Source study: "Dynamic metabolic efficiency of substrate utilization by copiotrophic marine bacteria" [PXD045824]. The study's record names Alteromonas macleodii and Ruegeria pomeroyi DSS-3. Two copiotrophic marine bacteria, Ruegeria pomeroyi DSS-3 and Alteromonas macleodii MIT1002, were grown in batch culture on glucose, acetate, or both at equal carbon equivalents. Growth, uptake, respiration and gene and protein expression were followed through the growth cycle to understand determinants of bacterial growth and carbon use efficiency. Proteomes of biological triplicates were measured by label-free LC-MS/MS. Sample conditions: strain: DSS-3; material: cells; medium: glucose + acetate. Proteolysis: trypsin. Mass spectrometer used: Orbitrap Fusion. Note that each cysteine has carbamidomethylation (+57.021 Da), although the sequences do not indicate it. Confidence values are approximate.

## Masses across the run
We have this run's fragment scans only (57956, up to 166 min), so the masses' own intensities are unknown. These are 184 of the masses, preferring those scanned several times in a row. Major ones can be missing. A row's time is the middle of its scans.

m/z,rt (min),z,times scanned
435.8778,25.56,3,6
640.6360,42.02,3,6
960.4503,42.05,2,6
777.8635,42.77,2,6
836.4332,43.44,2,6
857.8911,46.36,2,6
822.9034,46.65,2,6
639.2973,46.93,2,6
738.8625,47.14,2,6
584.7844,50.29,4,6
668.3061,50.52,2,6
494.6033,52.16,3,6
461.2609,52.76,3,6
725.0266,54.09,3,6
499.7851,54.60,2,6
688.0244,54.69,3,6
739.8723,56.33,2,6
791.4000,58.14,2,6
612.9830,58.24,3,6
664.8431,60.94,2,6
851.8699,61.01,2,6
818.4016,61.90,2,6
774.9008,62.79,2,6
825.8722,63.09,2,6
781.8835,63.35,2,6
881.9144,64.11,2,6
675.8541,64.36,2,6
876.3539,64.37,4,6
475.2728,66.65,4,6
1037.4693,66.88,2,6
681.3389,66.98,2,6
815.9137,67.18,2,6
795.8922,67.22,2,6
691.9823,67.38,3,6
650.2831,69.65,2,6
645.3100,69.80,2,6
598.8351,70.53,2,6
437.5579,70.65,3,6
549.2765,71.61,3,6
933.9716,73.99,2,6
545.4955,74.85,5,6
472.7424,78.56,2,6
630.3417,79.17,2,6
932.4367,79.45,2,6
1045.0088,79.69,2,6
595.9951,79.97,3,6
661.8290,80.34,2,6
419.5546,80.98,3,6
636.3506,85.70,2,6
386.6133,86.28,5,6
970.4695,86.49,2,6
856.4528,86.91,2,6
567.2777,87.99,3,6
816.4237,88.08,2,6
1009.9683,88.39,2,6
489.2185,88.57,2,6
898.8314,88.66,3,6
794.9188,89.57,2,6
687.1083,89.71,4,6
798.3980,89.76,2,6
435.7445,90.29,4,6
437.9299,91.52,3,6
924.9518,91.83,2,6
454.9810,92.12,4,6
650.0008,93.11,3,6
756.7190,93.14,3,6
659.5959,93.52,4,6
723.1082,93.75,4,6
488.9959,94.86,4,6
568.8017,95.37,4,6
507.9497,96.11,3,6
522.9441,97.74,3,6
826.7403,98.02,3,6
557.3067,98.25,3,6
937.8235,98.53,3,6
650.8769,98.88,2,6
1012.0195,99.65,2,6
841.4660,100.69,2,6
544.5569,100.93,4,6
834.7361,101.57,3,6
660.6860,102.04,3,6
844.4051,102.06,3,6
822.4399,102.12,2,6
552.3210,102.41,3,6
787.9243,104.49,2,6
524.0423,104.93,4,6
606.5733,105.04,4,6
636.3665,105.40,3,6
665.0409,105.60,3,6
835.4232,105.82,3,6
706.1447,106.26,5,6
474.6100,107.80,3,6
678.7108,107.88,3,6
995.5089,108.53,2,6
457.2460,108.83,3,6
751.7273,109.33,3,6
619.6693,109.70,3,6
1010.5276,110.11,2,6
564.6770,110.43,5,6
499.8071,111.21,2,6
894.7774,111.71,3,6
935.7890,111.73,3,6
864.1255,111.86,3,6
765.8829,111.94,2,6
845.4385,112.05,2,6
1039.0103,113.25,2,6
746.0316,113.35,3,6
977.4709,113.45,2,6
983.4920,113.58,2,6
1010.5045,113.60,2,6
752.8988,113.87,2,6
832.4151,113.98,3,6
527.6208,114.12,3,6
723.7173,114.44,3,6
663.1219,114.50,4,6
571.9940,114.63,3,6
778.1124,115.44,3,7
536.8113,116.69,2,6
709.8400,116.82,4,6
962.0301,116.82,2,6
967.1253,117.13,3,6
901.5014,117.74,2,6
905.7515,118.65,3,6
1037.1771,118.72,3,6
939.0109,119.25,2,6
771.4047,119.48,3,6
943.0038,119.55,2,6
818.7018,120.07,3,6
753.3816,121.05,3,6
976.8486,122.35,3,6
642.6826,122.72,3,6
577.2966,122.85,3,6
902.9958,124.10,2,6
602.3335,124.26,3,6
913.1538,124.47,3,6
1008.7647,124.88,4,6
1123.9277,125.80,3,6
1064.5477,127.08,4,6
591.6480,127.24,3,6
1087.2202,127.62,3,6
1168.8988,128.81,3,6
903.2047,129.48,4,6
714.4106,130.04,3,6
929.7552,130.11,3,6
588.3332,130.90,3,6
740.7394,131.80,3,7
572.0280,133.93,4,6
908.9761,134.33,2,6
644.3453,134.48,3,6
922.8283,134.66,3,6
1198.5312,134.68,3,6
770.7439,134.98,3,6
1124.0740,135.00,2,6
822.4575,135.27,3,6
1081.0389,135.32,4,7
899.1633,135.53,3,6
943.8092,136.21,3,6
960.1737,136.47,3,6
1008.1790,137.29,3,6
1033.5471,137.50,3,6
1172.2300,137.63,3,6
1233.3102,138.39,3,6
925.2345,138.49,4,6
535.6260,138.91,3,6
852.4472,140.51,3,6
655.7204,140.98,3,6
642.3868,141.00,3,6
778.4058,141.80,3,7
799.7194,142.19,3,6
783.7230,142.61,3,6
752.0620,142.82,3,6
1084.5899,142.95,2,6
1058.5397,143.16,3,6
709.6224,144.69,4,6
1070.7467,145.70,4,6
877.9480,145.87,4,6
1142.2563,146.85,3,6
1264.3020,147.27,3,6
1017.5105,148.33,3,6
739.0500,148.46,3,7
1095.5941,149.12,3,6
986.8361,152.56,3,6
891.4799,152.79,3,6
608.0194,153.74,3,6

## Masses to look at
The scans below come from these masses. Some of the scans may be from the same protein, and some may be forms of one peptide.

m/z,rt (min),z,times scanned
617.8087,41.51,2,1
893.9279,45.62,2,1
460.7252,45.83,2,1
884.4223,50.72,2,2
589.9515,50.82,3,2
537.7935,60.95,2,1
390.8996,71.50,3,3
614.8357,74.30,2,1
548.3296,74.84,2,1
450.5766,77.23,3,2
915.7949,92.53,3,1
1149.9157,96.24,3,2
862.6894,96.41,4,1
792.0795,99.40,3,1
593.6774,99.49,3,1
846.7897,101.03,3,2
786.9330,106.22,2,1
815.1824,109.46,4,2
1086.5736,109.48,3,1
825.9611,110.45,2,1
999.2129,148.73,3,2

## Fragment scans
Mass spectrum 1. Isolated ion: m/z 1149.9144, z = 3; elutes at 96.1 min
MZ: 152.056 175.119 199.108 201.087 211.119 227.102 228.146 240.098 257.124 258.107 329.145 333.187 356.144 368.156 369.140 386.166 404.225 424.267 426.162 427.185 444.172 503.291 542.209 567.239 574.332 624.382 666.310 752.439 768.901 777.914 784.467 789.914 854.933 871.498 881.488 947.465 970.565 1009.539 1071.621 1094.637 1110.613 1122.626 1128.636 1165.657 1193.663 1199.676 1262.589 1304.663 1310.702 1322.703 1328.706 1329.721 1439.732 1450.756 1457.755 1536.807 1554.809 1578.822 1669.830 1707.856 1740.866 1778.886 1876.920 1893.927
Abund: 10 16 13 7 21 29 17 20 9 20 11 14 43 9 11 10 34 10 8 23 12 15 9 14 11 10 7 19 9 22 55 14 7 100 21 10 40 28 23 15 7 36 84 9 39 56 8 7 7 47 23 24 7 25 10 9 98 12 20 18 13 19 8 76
Potential peptides: {"ARPVSLQEQLAEQQEADPEEAGTVSPLAVASAR": "99%"}
What each peak is: {"175.119": "y1", "333.187": "y3", "404.225": "y4", "503.291": "y5", "574.332": "y6", "784.467": "y8", "871.498": "y9", "970.565": "y10", "1071.621": "y11", "1128.636": "y12", "1199.676": "y13", "1328.706": "y14", "1457.755": "y15", "1554.809": "y16", "777.914": "y16++", "1669.830": "y17", "1740.866": "y18", "228.146": "b2", "424.267": "b4", "624.382": "b6", "752.439": "b7", "881.488": "b8", "1009.539": "b9", "1122.626": "b10", "1193.663": "b11", "1322.703": "b12", "1450.756": "b13", "1578.822": "b14", "789.914": "b14++", "1707.856": "b15", "1778.886": "b16", "1893.927": "b17", "947.465": "b17++", "1110.613": "y12-H2O", "1310.702": "y14-H2O", "1439.732": "y15-H2O", "1536.807": "y16-H2O", "768.901": "y16-H2O++", "211.119": "b2-NH3", "1876.920": "b17-NH3", "199.108": "internal PE-CO", "201.087": "internal AE", "227.102": "internal PE", "240.098": "internal QE-H2O", "257.124": "internal QQ", "258.107": "internal QE", "329.145": "internal AEQ", "356.144": "internal PEE", "368.156": "internal QEQ-H2O", "386.166": "internal QEQ", "444.172": "internal QEAD", "1329.721": "y14 iso1"}

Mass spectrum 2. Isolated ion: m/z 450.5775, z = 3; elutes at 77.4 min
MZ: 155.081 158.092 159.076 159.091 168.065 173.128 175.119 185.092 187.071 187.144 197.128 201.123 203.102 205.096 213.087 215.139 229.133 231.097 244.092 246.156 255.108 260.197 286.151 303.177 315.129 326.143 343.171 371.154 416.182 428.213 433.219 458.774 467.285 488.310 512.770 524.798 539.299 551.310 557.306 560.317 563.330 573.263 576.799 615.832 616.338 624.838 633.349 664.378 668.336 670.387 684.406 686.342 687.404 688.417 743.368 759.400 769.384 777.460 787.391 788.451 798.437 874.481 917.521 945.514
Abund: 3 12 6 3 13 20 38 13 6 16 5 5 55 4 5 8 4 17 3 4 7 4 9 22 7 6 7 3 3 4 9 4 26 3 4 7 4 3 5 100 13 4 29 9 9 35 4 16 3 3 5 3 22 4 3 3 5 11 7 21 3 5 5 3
Potential peptides: {"TEADRLTIFGAR": "99%"}
What each peak is: {"175.119": "y1", "246.156": "y2", "303.177": "y3", "563.330": "y5", "664.378": "y6", "777.460": "y7", "467.285": "y8++", "524.798": "y9++", "560.317": "y10++", "624.838": "y11++", "231.097": "b2", "573.263": "b5", "686.342": "b6", "787.391": "b7", "158.092": "y1-NH3", "229.133": "y2-NH3", "286.151": "y3-NH3", "433.219": "y4-NH3", "458.774": "y8-NH3++", "551.310": "y10-H2O++", "615.832": "y11-H2O++", "213.087": "b2-H2O", "668.336": "b6-H2O", "769.384": "b7-H2O", "203.102": "a2", "759.400": "a7", "159.076": "internal AD-CO", "187.071": "internal AD", "187.144": "internal LT-CO", "197.128": "internal LT-H2O", "205.096": "internal FG", "215.139": "internal LT", "343.171": "internal ADR", "616.338": "y11-H2O++ iso1"}

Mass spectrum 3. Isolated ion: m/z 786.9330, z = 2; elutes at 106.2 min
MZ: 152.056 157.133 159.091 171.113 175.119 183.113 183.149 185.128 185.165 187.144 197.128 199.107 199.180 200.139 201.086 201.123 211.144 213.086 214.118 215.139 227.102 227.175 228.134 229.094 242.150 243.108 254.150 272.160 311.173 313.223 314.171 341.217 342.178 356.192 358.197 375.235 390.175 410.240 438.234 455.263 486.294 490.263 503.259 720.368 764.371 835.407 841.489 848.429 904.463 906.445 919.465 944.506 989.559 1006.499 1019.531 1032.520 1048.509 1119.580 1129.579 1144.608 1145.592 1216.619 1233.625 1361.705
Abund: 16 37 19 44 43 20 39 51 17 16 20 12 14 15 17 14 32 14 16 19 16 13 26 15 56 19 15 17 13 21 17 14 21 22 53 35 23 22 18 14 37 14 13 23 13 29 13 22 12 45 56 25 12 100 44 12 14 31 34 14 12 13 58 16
Potential peptides: {"VLNNLLAAANTAMTR": "90%"}
What each peak is: {"175.119": "y1", "764.371": "y7", "835.407": "y8", "906.445": "y9", "1019.531": "y10", "185.165": "a2"}

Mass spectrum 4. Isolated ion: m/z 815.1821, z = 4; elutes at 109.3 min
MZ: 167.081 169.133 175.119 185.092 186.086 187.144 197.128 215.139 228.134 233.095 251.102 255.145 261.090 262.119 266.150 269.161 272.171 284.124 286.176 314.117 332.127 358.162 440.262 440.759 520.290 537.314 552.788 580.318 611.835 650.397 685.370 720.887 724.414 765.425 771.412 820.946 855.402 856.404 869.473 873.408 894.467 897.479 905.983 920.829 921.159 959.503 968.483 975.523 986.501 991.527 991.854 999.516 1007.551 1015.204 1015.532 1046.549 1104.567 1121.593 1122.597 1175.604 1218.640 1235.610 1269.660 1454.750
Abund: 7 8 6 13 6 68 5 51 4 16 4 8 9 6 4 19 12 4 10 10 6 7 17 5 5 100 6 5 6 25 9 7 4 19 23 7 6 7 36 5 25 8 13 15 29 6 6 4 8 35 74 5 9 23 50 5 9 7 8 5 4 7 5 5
Potential peptides: {"TLAPDAPRPILDEMPVTAFAAAERPQQVPR": "99%"}
What each peak is: {"175.119": "y1", "272.171": "y2", "724.414": "y6", "440.759": "y7++", "611.835": "y11++", "685.370": "y12++", "720.887": "y13++", "771.412": "y14++", "820.946": "y15++", "869.473": "y16++", "999.516": "y18++", "1218.640": "y22++", "920.829": "y25+++", "991.527": "y27+++", "1015.204": "y28+++", "215.139": "b2", "286.176": "b3", "255.145": "y2-NH3", "1104.567": "y20-H2O++", "197.128": "b2-H2O", "187.144": "a2", "284.124": "internal APD", "358.162": "internal LDE", "921.159": "y25+++ iso1", "991.854": "y27+++ iso1", "1015.532": "y28+++ iso1"}
Likely also present: EMAADNKILGQFNLEDIPPAPR (3+, m/z 813.75): b2 261.090, b3 332.127, y4 440.262, y5 537.314, y6 650.397, y7 765.425, b8 873.408, y8 894.467, b9 986.501, y9 1007.551, y10 1121.593

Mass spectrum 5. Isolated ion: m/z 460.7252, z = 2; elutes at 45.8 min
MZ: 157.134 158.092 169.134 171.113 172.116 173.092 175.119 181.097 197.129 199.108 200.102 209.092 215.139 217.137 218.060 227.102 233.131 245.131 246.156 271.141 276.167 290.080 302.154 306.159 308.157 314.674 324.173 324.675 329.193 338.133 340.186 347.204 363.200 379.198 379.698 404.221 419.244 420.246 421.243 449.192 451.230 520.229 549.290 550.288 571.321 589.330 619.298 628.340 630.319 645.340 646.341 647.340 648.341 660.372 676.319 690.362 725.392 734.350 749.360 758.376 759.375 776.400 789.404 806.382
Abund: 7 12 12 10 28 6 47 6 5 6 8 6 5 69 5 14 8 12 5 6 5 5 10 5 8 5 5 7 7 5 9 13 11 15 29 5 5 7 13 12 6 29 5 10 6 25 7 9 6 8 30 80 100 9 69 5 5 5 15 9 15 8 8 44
Potential peptides: {"MIGVAGCGR": "99%"}
What each peak is: {"175.119": "y1", "449.192": "y4", "520.229": "y5", "619.298": "y6", "676.319": "y7", "789.404": "y8", "245.131": "b2", "302.154": "b3", "158.092": "y1-NH3", "217.137": "a2"}

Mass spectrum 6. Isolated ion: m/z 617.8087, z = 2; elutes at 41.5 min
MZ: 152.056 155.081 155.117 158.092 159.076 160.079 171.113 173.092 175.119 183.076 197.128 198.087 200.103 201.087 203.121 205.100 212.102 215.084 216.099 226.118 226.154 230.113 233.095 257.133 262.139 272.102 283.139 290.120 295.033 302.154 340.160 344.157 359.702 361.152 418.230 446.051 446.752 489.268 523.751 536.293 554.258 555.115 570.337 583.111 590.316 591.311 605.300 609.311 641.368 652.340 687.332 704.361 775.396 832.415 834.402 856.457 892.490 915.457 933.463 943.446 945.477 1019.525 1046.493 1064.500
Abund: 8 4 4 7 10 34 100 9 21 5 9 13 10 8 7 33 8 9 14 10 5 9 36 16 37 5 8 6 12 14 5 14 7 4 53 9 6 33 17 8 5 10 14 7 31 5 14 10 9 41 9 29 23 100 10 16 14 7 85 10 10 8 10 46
Potential peptides: {"AVMTGANTAGVDK": "99%"}
What each peak is: {"262.139": "y2", "418.230": "y4", "489.268": "y5", "590.316": "y6", "704.361": "y7", "775.396": "y8", "832.415": "y9", "933.463": "y10", "1064.500": "y11", "171.113": "b2", "302.154": "b3", "687.332": "y7-NH3", "915.457": "y10-H2O", "1046.493": "y11-H2O", "523.751": "y11-H2O++", "155.081": "internal TA-H2O", "159.076": "internal TG", "173.092": "internal TA", "198.087": "internal NT-H2O", "205.100": "internal MT-CO", "212.102": "internal TGA-H2O", "215.084": "internal MT-H2O", "216.099": "internal NT", "230.113": "internal TGA", "233.095": "internal MT", "290.120": "internal MTG", "344.157": "internal TGAN", "361.152": "internal MTGA"}

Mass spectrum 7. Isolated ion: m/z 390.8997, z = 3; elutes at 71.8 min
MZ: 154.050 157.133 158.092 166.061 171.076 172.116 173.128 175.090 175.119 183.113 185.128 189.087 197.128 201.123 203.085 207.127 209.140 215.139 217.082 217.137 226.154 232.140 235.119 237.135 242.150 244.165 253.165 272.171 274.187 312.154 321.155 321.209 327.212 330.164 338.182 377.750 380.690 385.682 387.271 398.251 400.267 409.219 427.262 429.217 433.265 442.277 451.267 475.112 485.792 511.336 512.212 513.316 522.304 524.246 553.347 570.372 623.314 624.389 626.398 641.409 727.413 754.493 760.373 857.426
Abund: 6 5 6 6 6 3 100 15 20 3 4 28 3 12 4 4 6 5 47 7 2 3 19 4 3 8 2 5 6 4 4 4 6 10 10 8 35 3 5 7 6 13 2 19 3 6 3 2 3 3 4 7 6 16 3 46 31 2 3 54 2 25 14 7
Potential peptides: {"SLSELAGLRPK": "99%"}
What each peak is: {"244.165": "y2", "400.267": "y3", "570.372": "y5", "641.409": "y6", "321.209": "y6++", "754.493": "y7", "377.750": "y7++", "485.792": "y9++", "201.123": "b2", "226.154": "y2-H2O", "553.347": "y5-NH3", "433.265": "y8-H2O++", "183.113": "b2-H2O", "173.128": "a2", "242.150": "internal LAG", "312.154": "internal LSE-H2O", "327.212": "internal GLR", "330.164": "internal LSE", "398.251": "internal AGLR"}
Likely also present: AMLPHVDSFR (3+, m/z 391.53): y1 175.119, b2 203.085, y3 409.219, y4 524.246, y5 623.314, y6 760.373, y7 857.426

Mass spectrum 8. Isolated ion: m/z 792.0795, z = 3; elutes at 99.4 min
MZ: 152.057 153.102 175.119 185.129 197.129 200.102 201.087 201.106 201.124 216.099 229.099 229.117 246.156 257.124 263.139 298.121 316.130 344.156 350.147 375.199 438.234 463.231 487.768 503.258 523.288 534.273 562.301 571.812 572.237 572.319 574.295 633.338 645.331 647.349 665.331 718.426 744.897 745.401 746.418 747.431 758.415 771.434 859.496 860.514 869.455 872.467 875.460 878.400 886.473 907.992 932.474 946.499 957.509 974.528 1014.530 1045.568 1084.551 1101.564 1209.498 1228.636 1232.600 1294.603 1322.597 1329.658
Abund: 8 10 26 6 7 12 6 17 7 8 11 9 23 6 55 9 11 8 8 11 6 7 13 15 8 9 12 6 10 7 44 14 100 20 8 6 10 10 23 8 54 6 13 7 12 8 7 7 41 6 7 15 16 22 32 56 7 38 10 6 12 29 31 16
Potential peptides: {"VPDHIALIDAPMSGAQIAAQEAR": "99%"}
What each peak is: {"175.119": "y1", "246.156": "y2", "375.199": "y3", "503.258": "y4", "574.295": "y5", "645.331": "y6", "758.415": "y7", "886.473": "y8", "957.509": "y9", "1014.530": "y10", "1101.564": "y11", "1232.600": "y12", "1329.658": "y13", "665.331": "y13++", "197.129": "b2", "562.301": "b5", "633.338": "b6", "746.418": "b7", "859.496": "b8", "974.528": "b9", "487.768": "b9++", "1045.568": "b10", "523.288": "b10++", "571.812": "b11++", "869.455": "y8-NH3", "718.426": "a7", "185.129": "internal IA", "200.102": "internal AQ", "201.087": "internal EA", "201.106": "internal PM-CO", "201.124": "internal ID-CO", "216.099": "internal SGA", "229.099": "internal PM", "229.117": "internal ID", "257.124": "internal GAQ", "298.121": "internal PMS-H2O", "316.130": "internal PMS", "344.156": "internal SGAQ", "350.147": "internal PDH", "463.231": "internal PDHI", "647.349": "internal PDHIAL", "572.319": "b11++ iso1"}

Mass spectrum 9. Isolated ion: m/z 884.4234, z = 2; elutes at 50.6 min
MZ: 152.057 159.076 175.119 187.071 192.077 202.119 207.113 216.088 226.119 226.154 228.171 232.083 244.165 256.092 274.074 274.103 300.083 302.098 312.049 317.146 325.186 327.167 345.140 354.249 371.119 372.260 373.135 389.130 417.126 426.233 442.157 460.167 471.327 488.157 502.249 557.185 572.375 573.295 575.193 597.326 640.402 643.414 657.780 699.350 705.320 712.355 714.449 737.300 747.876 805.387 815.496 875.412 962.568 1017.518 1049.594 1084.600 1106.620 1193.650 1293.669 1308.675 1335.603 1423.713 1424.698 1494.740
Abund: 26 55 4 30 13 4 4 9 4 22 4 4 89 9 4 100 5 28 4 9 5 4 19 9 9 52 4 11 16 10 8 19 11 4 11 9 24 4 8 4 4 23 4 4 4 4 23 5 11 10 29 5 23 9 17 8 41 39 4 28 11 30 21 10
Potential peptides: {"SADADDSGSFTAATVKPK": "99%"}
What each peak is: {"244.165": "y2", "372.260": "y3", "471.327": "y4", "572.375": "y5", "643.414": "y6", "714.449": "y7", "815.496": "y8", "962.568": "y9", "1049.594": "y10", "1106.620": "y11", "1193.650": "y12", "597.326": "y12++", "1308.675": "y13", "1423.713": "y14", "712.355": "y14++", "1494.740": "y15", "747.876": "y15++", "805.387": "y16++", "159.076": "b2", "274.103": "b3", "345.140": "b4", "460.167": "b5", "575.193": "b6", "226.154": "y2-H2O", "354.249": "y3-H2O", "256.092": "b3-H2O", "442.157": "b5-H2O", "557.185": "b6-H2O", "317.146": "a4", "875.412": "parent-H2O++", "187.071": "internal AD", "228.171": "internal VK", "302.098": "internal DAD", "373.135": "internal ADAD", "389.130": "internal ADDS", "417.126": "internal DADD"}

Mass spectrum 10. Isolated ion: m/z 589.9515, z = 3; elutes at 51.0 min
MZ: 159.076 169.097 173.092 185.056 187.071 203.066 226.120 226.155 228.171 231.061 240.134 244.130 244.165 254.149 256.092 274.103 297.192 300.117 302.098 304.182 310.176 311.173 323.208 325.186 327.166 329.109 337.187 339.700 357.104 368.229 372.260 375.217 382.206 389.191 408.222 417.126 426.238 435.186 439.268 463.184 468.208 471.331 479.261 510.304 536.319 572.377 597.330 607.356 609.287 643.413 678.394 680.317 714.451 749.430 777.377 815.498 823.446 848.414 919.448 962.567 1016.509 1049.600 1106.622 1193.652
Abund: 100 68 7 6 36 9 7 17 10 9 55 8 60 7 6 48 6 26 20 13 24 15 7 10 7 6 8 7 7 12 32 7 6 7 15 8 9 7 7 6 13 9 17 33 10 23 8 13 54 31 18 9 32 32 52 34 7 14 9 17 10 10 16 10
The same neutral mass as scan 9, at another charge and at about the same time. Recurring here: that scan's y6, y7, y8, y9, y10, y11, y12 and y12++.
Potential peptides: {"SADADDSGSFTAATVKPK": "99%"}
What each peak is: {"244.165": "y2", "372.260": "y3", "471.331": "y4", "572.377": "y5", "643.413": "y6", "714.451": "y7", "815.498": "y8", "962.567": "y9", "1049.600": "y10", "1106.622": "y11", "1193.652": "y12", "597.330": "y12++", "159.076": "b2", "274.103": "b3", "226.155": "y2-H2O", "256.092": "b3-H2O", "226.120": "internal TAA-H2O", "244.130": "internal TAA", "302.098": "internal DAD", "417.126": "internal DADD"}

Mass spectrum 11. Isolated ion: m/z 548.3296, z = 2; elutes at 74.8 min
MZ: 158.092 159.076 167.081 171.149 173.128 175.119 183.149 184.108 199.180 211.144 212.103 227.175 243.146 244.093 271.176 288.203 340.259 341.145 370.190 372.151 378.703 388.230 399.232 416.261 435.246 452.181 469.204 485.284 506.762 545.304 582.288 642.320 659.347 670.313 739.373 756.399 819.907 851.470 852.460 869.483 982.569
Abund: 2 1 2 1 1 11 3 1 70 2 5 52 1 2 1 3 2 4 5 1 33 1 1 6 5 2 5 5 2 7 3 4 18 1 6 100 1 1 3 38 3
Potential peptides: {"LILPNEQIR": "99%"}
What each peak is: {"175.119": "y1", "288.203": "y2", "416.261": "y3", "545.304": "y4", "659.347": "y5", "756.399": "y6", "378.703": "y6++", "869.483": "y7", "435.246": "y7++", "982.569": "y8", "227.175": "b2", "340.259": "b3", "158.092": "y1-NH3", "271.176": "y2-NH3", "399.232": "y3-NH3", "642.320": "y5-NH3", "739.373": "y6-NH3", "370.190": "y6-NH3++", "851.470": "y7-H2O", "852.460": "y7-NH3", "199.180": "a2", "183.149": "internal LP-CO", "184.108": "internal PN-CO", "211.144": "internal LP", "212.103": "internal PN", "244.093": "internal NE", "341.145": "internal PNE", "372.151": "internal NEQ", "469.204": "internal PNEQ", "582.288": "internal PNEQI"}

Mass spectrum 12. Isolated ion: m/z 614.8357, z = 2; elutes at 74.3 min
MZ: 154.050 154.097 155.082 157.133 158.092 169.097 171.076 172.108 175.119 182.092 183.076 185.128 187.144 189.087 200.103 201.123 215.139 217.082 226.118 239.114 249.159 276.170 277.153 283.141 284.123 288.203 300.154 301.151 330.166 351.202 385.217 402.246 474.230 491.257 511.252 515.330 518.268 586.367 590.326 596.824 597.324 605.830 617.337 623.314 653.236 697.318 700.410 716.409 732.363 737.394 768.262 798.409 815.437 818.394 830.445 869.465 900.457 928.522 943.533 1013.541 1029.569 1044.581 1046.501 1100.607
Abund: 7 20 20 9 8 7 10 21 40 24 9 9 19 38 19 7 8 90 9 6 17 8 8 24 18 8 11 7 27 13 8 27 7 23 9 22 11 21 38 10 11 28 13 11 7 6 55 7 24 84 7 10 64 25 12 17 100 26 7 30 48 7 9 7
Potential peptides: {"QATLDNAINLR": "99%"}
What each peak is: {"175.119": "y1", "288.203": "y2", "402.246": "y3", "515.330": "y4", "586.367": "y5", "700.410": "y6", "815.437": "y7", "928.522": "y8", "1029.569": "y9", "1100.607": "y10", "200.103": "b2", "301.151": "b3", "158.092": "y1-NH3", "385.217": "y3-NH3", "798.409": "y7-NH3", "182.092": "b2-H2O", "183.076": "b2-NH3", "283.141": "b3-H2O", "284.123": "b3-NH3", "511.252": "b5-H2O", "697.318": "b7-NH3", "172.108": "a2", "605.830": "parent-H2O++"}
Likely also present: SEIYFVNTTR (2+, m/z 615.31): b2 217.082, b3 330.166, y4 491.257, y5 590.326, y6 737.394, y7 900.457, y8 1013.541

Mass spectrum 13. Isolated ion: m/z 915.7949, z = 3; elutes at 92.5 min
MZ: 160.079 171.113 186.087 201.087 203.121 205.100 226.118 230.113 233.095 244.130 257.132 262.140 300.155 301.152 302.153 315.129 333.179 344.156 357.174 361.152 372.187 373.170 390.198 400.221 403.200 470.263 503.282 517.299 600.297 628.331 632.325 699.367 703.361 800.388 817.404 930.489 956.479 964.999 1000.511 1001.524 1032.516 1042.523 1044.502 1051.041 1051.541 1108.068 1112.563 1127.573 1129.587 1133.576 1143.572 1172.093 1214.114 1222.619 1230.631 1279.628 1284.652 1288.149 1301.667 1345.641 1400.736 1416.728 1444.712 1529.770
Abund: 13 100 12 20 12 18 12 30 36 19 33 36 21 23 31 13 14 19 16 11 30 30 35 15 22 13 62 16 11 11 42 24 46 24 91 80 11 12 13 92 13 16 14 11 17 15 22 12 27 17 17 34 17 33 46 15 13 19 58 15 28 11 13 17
Against scan 6, this peptide measures about 1510.76 Da heavier. Recurring here: that scan's b2, b3 and y2.
Potential peptides: {"AVMTGANTAGVDKEVATQALNAELQDK": "99%"}
What each peak is: {"262.140": "y2", "390.198": "y3", "503.282": "y4", "632.325": "y5", "703.361": "y6", "817.404": "y7", "930.489": "y8", "1001.524": "y9", "1129.587": "y10", "1230.631": "y11", "1301.667": "y12", "1400.736": "y13", "1529.770": "y14", "1000.511": "y19++", "1051.041": "y20++", "1108.068": "y21++", "1143.572": "y22++", "1172.093": "y23++", "1222.619": "y24++", "171.113": "b2", "302.153": "b3", "403.200": "b4", "1345.641": "b14", "1444.712": "b15", "964.999": "b20++", "244.130": "y2-H2O", "372.187": "y3-H2O", "373.170": "y3-NH3", "1112.563": "y10-NH3", "1284.652": "y12-NH3", "1042.523": "y20-NH3++", "1279.628": "y25-NH3++", "956.479": "b20-NH3++", "186.087": "internal AN", "201.087": "internal AE", "205.100": "internal MT-CO", "230.113": "internal TQ", "233.095": "internal MT", "300.155": "internal EVA", "301.152": "internal ATQ", "315.129": "internal NAE", "344.156": "internal TGAN", "357.174": "internal LQD", "361.152": "internal MTGA", "400.221": "internal GVDK", "1051.541": "y20++ iso1"}

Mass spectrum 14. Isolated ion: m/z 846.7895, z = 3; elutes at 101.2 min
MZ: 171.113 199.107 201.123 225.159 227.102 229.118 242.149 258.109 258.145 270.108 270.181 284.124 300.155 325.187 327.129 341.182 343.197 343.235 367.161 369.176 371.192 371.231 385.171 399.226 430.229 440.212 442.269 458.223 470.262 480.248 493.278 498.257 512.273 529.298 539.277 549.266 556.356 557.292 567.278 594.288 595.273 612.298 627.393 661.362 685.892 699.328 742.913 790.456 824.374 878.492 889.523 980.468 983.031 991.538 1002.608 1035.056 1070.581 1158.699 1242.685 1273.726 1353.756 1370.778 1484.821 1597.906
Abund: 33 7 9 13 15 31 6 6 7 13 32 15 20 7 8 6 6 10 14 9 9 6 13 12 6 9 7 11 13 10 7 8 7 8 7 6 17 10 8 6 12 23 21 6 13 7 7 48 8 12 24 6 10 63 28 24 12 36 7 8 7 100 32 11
Potential peptides: {"GLVEASPEGTLNPDGVLVYAGRPVK": "99%"}
What each peak is: {"343.235": "y3", "556.356": "y5", "627.393": "y6", "790.456": "y7", "889.523": "y8", "1002.608": "y9", "1158.699": "y11", "1273.726": "y12", "1370.778": "y13", "685.892": "y13++", "1484.821": "y14", "742.913": "y14++", "1597.906": "y15", "878.492": "y17++", "991.538": "y19++", "1035.056": "y20++", "1070.581": "y21++", "171.113": "b2", "270.181": "b3", "399.226": "b4", "470.262": "b5", "557.292": "b6", "1353.756": "y13-NH3", "983.031": "y19-NH3++", "539.277": "b6-H2O", "371.231": "a4", "442.269": "a5", "529.298": "a6", "199.107": "internal PE-CO", "201.123": "internal VE-CO", "227.102": "internal PE", "229.118": "internal VE", "270.108": "internal PDG", "284.124": "internal PEG", "300.155": "internal VEA", "325.187": "internal LNP", "327.129": "internal NPD", "369.176": "internal PDGV", "385.171": "internal EASP", "440.212": "internal LNPD", "498.257": "internal PEGTL", "612.298": "internal PEGTLN"}

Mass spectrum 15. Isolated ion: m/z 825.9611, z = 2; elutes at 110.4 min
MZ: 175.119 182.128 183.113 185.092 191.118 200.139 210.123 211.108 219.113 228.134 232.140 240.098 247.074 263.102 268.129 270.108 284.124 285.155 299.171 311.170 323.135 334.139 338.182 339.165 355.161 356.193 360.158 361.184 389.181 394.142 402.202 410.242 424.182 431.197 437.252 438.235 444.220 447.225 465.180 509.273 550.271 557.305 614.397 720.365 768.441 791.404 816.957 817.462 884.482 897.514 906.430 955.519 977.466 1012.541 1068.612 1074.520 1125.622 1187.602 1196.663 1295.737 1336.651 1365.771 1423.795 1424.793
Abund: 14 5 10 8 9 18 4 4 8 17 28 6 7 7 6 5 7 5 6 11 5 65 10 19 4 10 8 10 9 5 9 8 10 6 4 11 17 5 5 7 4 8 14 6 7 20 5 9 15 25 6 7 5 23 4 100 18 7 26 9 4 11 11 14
Potential peptides: {"QVGAVALDAPDLAAALR": "99%"}
What each peak is: {"175.119": "y1", "614.397": "y6", "897.514": "y9", "1012.541": "y10", "1125.622": "y11", "1196.663": "y12", "1295.737": "y13", "1423.795": "y15", "228.134": "b2", "285.155": "b3", "356.193": "b4", "210.123": "b2-H2O", "211.108": "b2-NH3", "268.129": "b3-NH3", "338.182": "b4-H2O", "339.165": "b4-NH3", "437.252": "b5-H2O", "438.235": "b5-NH3", "509.273": "b6-NH3", "200.139": "a2", "816.957": "parent-H2O++", "284.124": "internal DAP", "299.171": "internal GAVA", "817.462": "parent-H2O++ iso1", "1424.793": "y15 iso1"}
Likely also present: AFDMLPADAYLPDGR (2+, m/z 826.39): b2 219.113, y2 232.140, b3 334.139, y4 444.220, b4 465.180, y5 557.305, y6 720.365, y7 791.404, y8 906.430, y9 977.466, y10 1074.520, y11 1187.602

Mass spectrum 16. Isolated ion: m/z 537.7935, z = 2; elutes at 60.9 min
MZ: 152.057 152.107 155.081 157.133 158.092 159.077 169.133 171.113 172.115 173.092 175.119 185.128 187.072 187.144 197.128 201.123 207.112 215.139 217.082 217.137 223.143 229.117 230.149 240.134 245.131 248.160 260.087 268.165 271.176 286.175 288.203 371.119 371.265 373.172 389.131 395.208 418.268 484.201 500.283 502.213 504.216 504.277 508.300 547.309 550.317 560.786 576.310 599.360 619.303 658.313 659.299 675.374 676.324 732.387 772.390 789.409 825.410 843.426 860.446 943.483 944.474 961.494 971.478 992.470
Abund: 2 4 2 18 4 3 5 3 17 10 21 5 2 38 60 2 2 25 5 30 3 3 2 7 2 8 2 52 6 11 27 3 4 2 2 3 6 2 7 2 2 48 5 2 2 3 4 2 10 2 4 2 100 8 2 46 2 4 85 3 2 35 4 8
Potential peptides: {"ITAIGDSELR": "99%"}
What each peak is: {"175.119": "y1", "288.203": "y2", "504.277": "y4", "619.303": "y5", "676.324": "y6", "789.409": "y7", "395.208": "y7++", "860.446": "y8", "961.494": "y9", "215.139": "b2", "286.175": "b3", "158.092": "y1-NH3", "271.176": "y2-NH3", "658.313": "y6-H2O", "659.299": "y6-NH3", "772.390": "y7-NH3", "843.426": "y8-NH3", "943.483": "y9-H2O", "944.474": "y9-NH3", "197.128": "b2-H2O", "268.165": "b3-H2O", "187.144": "a2", "155.081": "internal TA-H2O", "157.133": "internal AI-CO", "171.113": "internal IG", "173.092": "internal TA", "185.128": "internal AI", "217.082": "internal SE", "260.087": "internal GDS", "373.172": "internal IGDS", "389.131": "internal GDSE"}
Likely also present: MIDEKMEGGAEGLTK (3+, m/z 536.92): b2 245.131, y2 248.160, y4 418.268, y5 547.309, y8 732.387, y10 992.470

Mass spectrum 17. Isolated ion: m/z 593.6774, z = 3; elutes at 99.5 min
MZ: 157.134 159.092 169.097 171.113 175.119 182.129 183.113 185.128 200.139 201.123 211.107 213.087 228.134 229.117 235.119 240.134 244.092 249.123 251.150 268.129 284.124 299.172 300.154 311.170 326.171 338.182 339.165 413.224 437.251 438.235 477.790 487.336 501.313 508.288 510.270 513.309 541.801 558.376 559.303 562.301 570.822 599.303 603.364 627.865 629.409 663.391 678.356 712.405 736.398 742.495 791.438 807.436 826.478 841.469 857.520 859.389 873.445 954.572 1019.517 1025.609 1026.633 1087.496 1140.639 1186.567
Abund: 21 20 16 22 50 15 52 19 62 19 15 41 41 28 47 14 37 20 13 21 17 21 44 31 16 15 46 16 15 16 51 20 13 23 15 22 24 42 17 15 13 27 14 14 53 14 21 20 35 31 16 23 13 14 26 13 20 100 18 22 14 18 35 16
Compared with scan 15, the neutral mass is about 128.10 Da heavier. Shared peaks include that scan's b2. Moved by the same mass: that scan's y6 to 742.495 (y7 here), y9 to 1025.609 (y10 here), y10 to 1140.639 (y11 here).
Potential peptides: {"QVGAVALDAPDLAAALRK": "99%"}
What each peak is: {"487.336": "y4", "558.376": "y5", "629.409": "y6", "742.495": "y7", "857.520": "y8", "954.572": "y9", "477.790": "y9++", "1025.609": "y10", "513.309": "y10++", "1140.639": "y11", "570.822": "y11++", "228.134": "b2", "211.107": "b2-NH3", "268.129": "b3-NH3", "338.182": "b4-H2O", "339.165": "b4-NH3", "437.251": "b5-H2O", "438.235": "b5-NH3", "508.288": "b6-H2O", "736.398": "b8-H2O", "807.436": "b9-H2O", "1019.517": "b11-H2O", "200.139": "a2", "157.134": "internal AL-CO", "169.097": "internal AP", "171.113": "internal AV", "185.128": "internal AL", "201.123": "internal LD-CO", "213.087": "internal PD", "229.117": "internal LD", "284.124": "internal DAP", "299.172": "internal GAVA", "300.154": "internal ALD", "326.171": "internal PDL"}
Likely also present: GADLPHVLDMEWTHR (3+, m/z 592.95): y1 175.119, b3 244.092, y3 413.224, y4 599.303, y6 859.389, y8 1087.496, y9 1186.567

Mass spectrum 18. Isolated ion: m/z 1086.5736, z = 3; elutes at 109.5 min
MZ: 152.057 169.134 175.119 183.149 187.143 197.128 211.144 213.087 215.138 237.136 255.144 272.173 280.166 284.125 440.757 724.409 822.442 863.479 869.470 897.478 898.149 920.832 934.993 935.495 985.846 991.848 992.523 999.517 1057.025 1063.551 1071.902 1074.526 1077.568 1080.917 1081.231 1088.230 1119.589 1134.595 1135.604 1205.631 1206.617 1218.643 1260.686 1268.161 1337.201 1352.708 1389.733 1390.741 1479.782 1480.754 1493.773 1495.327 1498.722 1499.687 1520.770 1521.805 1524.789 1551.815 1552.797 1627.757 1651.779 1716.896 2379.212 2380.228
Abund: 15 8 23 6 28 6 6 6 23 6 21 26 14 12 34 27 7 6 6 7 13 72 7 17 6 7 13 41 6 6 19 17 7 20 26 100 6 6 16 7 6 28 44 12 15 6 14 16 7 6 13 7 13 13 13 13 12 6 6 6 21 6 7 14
Same neutral mass as scan 4, in a different charge state and at about the same time. Shared peaks include scan 4's b2, y1, y2, y6, y7++, y16++, y18++ and y22++.
Potential peptides: {"TLAPDAPRPILDEMPVTAFAAAERPQQVPR": "90%"}
What each peak is: {"175.119": "y1", "272.173": "y2", "724.409": "y6", "440.757": "y7++", "869.470": "y16++", "934.993": "y17++", "999.517": "y18++", "1057.025": "y19++", "1218.643": "y22++", "215.138": "b2", "822.442": "b8", "1260.686": "b12", "1389.733": "b13", "1520.770": "b14", "1716.896": "b16", "1493.773": "b28++", "255.144": "y2-NH3", "863.479": "y7-NH3", "992.523": "y8-NH3", "1063.551": "y9-NH3", "1134.595": "y10-NH3", "1205.631": "y11-NH3", "1352.708": "y12-NH3", "1524.789": "y14-NH3", "197.128": "b2-H2O", "187.143": "a2", "183.149": "internal PI-CO", "211.144": "internal PI", "213.087": "internal PD", "284.125": "internal APD", "1390.741": "b13 iso1"}

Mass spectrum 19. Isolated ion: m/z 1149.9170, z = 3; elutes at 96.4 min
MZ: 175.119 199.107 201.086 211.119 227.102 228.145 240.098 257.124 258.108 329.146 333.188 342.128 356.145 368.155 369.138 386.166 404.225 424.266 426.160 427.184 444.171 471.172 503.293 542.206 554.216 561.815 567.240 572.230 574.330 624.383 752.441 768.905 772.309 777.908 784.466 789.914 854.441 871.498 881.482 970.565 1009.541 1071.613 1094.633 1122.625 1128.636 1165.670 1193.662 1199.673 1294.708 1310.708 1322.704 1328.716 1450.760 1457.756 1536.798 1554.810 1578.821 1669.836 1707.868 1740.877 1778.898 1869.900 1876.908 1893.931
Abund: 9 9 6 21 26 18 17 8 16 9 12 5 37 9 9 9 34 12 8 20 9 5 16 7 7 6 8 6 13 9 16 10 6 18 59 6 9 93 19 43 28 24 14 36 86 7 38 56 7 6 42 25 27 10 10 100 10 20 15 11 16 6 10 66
The same precursor as scan 1 and at about the same time. The peaks in common include scan 1's y12, y13, y14, y15, y16, y16++, y17 and y18.
Potential peptides: {"ARPVSLQEQLAEQQEADPEEAGTVSPLAVASAR": "99%"}
What each peak is: {"175.119": "y1", "333.188": "y3", "404.225": "y4", "503.293": "y5", "574.330": "y6", "784.466": "y8", "871.498": "y9", "970.565": "y10", "1071.613": "y11", "1128.636": "y12", "1199.673": "y13", "1328.716": "y14", "1457.756": "y15", "1554.810": "y16", "777.908": "y16++", "1669.836": "y17", "1740.877": "y18", "1869.900": "y19", "228.145": "b2", "424.266": "b4", "624.383": "b6", "752.441": "b7", "881.482": "b8", "1009.541": "b9", "1122.625": "b10", "561.815": "b10++", "1193.662": "b11", "1322.704": "b12", "1450.760": "b13", "1578.821": "b14", "789.914": "b14++", "1707.868": "b15", "854.441": "b15++", "1778.898": "b16", "1893.931": "b17", "1310.708": "y14-H2O", "1536.798": "y16-H2O", "768.905": "y16-H2O++", "211.119": "b2-NH3", "1876.908": "b17-NH3", "1094.633": "a10", "1165.670": "a11", "1294.708": "a12", "199.107": "internal PE-CO", "201.086": "internal AE", "227.102": "internal PE", "240.098": "internal QE-H2O", "257.124": "internal QQ", "258.108": "internal QE", "329.146": "internal AEQ", "342.128": "internal DPE", "356.145": "internal PEE", "368.155": "internal QEQ-H2O", "386.166": "internal QEQ", "427.184": "internal PEEA", "444.171": "internal QEAD", "471.172": "internal DPEE"}

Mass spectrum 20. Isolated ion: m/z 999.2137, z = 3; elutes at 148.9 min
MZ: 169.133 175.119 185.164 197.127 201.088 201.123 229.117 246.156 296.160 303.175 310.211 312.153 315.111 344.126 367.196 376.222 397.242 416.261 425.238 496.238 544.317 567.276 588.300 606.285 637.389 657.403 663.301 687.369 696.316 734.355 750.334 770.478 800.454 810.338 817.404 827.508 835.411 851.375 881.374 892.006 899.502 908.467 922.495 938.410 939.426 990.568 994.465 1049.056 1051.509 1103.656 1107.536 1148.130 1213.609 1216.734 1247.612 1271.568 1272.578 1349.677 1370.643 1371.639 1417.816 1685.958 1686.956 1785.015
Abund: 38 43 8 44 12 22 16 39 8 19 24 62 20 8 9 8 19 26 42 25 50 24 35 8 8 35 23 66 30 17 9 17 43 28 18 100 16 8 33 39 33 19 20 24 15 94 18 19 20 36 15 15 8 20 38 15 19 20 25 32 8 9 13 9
Potential peptides: {"IVPVDIYVPGCPPTAEALLYGLLQLQR": "99%"}
What each peak is: {"175.119": "y1", "303.175": "y2", "416.261": "y3", "544.317": "y4", "657.403": "y5", "770.478": "y6", "827.508": "y7", "990.568": "y8", "1103.656": "y9", "1216.734": "y10", "1685.958": "y15", "892.006": "y16++", "1049.056": "y19++", "310.211": "b3", "637.389": "b6", "800.454": "b7", "1213.609": "b11", "185.164": "a2", "296.160": "internal PPT", "312.153": "internal PVD", "315.111": "internal PGC", "367.196": "internal PPTA", "376.222": "internal IYV", "425.238": "internal PVDI", "496.238": "internal PPTAE", "567.276": "internal PPTAEA", "588.300": "internal PVDIY", "687.369": "internal PVDIYV", "1686.956": "y15 iso1"}

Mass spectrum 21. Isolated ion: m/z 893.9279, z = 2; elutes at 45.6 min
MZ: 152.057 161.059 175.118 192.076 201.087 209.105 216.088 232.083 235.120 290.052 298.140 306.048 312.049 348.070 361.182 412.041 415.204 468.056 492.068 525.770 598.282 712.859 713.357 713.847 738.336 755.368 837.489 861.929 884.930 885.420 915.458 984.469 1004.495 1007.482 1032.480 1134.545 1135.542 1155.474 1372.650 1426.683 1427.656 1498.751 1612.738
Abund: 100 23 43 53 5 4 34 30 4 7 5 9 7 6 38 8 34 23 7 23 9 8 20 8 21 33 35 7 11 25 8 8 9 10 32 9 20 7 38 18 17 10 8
Potential peptides: {"SGNRPGFSSAAPPAEGER": "90%"}
What each peak is: {"175.118": "y1", "361.182": "y3", "755.368": "y7", "984.469": "y10", "1372.650": "y14", "415.204": "b4", "1032.480": "b11", "1426.683": "b15", "713.847": "b15++", "1612.738": "b17", "738.336": "y7-NH3", "1004.495": "a11", "884.930": "parent-H2O++", "885.420": "parent-NH3++", "298.140": "internal PAE"}

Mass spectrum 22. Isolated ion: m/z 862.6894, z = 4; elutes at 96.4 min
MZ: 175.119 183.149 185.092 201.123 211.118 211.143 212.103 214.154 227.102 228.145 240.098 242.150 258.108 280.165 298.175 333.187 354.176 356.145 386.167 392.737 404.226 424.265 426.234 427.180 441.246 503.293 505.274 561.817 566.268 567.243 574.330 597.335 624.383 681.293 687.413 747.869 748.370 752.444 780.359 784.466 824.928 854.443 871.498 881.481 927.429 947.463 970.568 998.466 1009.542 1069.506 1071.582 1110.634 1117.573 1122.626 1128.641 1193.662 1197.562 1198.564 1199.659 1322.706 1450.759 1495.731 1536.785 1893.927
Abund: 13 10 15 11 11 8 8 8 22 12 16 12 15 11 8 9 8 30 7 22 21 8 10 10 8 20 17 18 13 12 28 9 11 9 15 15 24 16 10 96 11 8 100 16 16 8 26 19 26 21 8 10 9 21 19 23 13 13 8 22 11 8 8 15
The same neutral mass as scan 19, in a different charge state and at about the same time. Recurring here: scan 19's y3, y4, y5, y6, y8, y9, y10 and y12.
Potential peptides: {"ARPVSLQEQLAEQQEADPEEAGTVSPLAVASAR": "99%"}
What each peak is: {"175.119": "y1", "333.187": "y3", "404.226": "y4", "503.293": "y5", "574.330": "y6", "687.413": "y7", "784.466": "y8", "392.737": "y8++", "871.498": "y9", "970.568": "y10", "1128.641": "y12", "228.145": "b2", "424.265": "b4", "624.383": "b6", "752.444": "b7", "881.481": "b8", "441.246": "b8++", "1009.542": "b9", "505.274": "b9++", "1122.626": "b10", "561.817": "b10++", "1193.662": "b11", "597.335": "b11++", "1322.706": "b12", "1450.759": "b13", "854.443": "b15++", "1893.927": "b17", "947.463": "b17++", "1110.634": "y12-H2O", "211.118": "b2-NH3", "183.149": "internal PL-CO", "185.092": "internal SP", "201.123": "internal SL", "211.143": "internal PL", "214.154": "internal LQ-CO", "227.102": "internal PE", "240.098": "internal QE-H2O", "242.150": "internal LQ", "258.108": "internal QE", "280.165": "internal SPL-H2O", "298.175": "internal SPL", "356.145": "internal PEE", "386.167": "internal QEQ", "427.180": "internal PEEA"}
Likely also present: VEPSLQAAFVDYGGNR (2+, m/z 861.93): y5 566.268, y6 681.293, y7 780.359, y8 927.429, y9 998.466, y10 1069.506, y11 1197.562

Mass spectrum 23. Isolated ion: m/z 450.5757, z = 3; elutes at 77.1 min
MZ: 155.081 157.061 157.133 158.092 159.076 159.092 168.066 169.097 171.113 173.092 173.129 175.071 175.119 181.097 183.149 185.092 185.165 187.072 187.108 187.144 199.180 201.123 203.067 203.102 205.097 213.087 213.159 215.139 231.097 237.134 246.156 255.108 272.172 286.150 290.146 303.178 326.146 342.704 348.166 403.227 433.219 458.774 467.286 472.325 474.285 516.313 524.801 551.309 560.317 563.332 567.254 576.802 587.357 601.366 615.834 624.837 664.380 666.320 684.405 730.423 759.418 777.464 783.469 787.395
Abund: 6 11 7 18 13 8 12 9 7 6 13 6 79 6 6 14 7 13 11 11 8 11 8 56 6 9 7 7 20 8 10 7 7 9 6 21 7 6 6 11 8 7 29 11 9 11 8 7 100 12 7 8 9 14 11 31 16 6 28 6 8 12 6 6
The same precursor as scan 2 and at about the same time. Recurring here: that scan's y3, y5, y6, y7, y8++, y9++, y10++ and y11++.
Potential peptides: {"TEADRLTIFGAR": "99%"}
What each peak is: {"175.119": "y1", "246.156": "y2", "303.178": "y3", "563.332": "y5", "664.380": "y6", "777.464": "y7", "467.286": "y8++", "524.801": "y9++", "560.317": "y10++", "624.837": "y11++", "231.097": "b2", "787.395": "b7", "158.092": "y1-NH3", "286.150": "y3-NH3", "433.219": "y4-NH3", "458.774": "y8-NH3++", "551.309": "y10-H2O++", "615.834": "y11-H2O++", "213.087": "b2-H2O", "203.102": "a2", "159.076": "internal AD-CO", "187.072": "internal AD", "187.144": "internal LT-CO", "205.097": "internal FG", "215.139": "internal LT"}

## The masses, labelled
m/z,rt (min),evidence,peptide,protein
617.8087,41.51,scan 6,AVMTGANTAGVDK,nuoB
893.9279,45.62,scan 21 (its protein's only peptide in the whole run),SGNRPGFSSAAPPAEGER,dtd (rests on one peptide)
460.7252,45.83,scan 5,MIGVAGCGR,mmsB-2
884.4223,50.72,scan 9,SADADDSGSFTAATVKPK,Type IV pilus biogenesis protein PilP (Q5LTI7)
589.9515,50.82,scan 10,SADADDSGSFTAATVKPK,Type IV pilus biogenesis protein PilP (Q5LTI7)
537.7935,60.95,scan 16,ITAIGDSELR,Type IV pilus biogenesis protein PilP (Q5LTI7)
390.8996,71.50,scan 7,SLSELAGLRPK,Type IV pilus biogenesis protein PilP (Q5LTI7)
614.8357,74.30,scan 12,QATLDNAINLR,Type IV pilus biogenesis protein PilP (Q5LTI7)
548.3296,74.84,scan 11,LILPNEQIR,Type IV pilus biogenesis protein PilP (Q5LTI7)
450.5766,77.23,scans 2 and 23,TEADRLTIFGAR,Type IV pilus biogenesis protein PilP (Q5LTI7)
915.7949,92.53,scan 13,AVMTGANTAGVDKEVATQALNAELQDK,nuoB
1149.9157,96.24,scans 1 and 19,ARPVSLQEQLAEQQEADPEEAGTVSPLAVASAR,Type IV pilus biogenesis protein PilP (Q5LTI7)
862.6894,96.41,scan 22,ARPVSLQEQLAEQQEADPEEAGTVSPLAVASAR,Type IV pilus biogenesis protein PilP (Q5LTI7)
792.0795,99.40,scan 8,VPDHIALIDAPMSGAQIAAQEAR,mmsB-2
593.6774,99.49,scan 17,QVGAVALDAPDLAAALRK,Type IV pilus biogenesis protein PilP (Q5LTI7)
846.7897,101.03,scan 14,GLVEASPEGTLNPDGVLVYAGRPVK,Type IV pilus biogenesis protein PilP (Q5LTI7)
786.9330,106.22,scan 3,VLNNLLAAANTAMTR,mmsB-2
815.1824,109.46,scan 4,TLAPDAPRPILDEMPVTAFAAAERPQQVPR,Type IV pilus biogenesis protein PilP (Q5LTI7)
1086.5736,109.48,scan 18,TLAPDAPRPILDEMPVTAFAAAERPQQVPR,Type IV pilus biogenesis protein PilP (Q5LTI7)
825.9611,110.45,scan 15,QVGAVALDAPDLAAALR,Type IV pilus biogenesis protein PilP (Q5LTI7)
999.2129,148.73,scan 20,IVPVDIYVPGCPPTAEALLYGLLQLQR,nuoB

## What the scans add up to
- Scans 1, 2, 4, 7, 9, 10, 11, 12, 14, 15, 16, 17, 18, 19, 22 and 23: 11 peptides of Type IV pilus biogenesis protein PilP (SPO1427, Q5LTI7). These scans cover residues 26-43, 59-67, 262-303, 503-527, 574-617, 650-667, 677-687 and 726-735 of its 750 residues.
- Scans 3, 5 and 8: 3 peptides of 3-hydroxyisobutyrate dehydrogenase (mmsB-2, Q5LNV6). These scans cover residues 1-9, 104-126 and 166-180 of its 269 residues.
- Scans 6, 13 and 20: 3 peptides of NADH-quinone oxidoreductase subunit B (nuoB, Q5LPR4). These scans cover residues 2-28 and 141-167 of its 177 residues.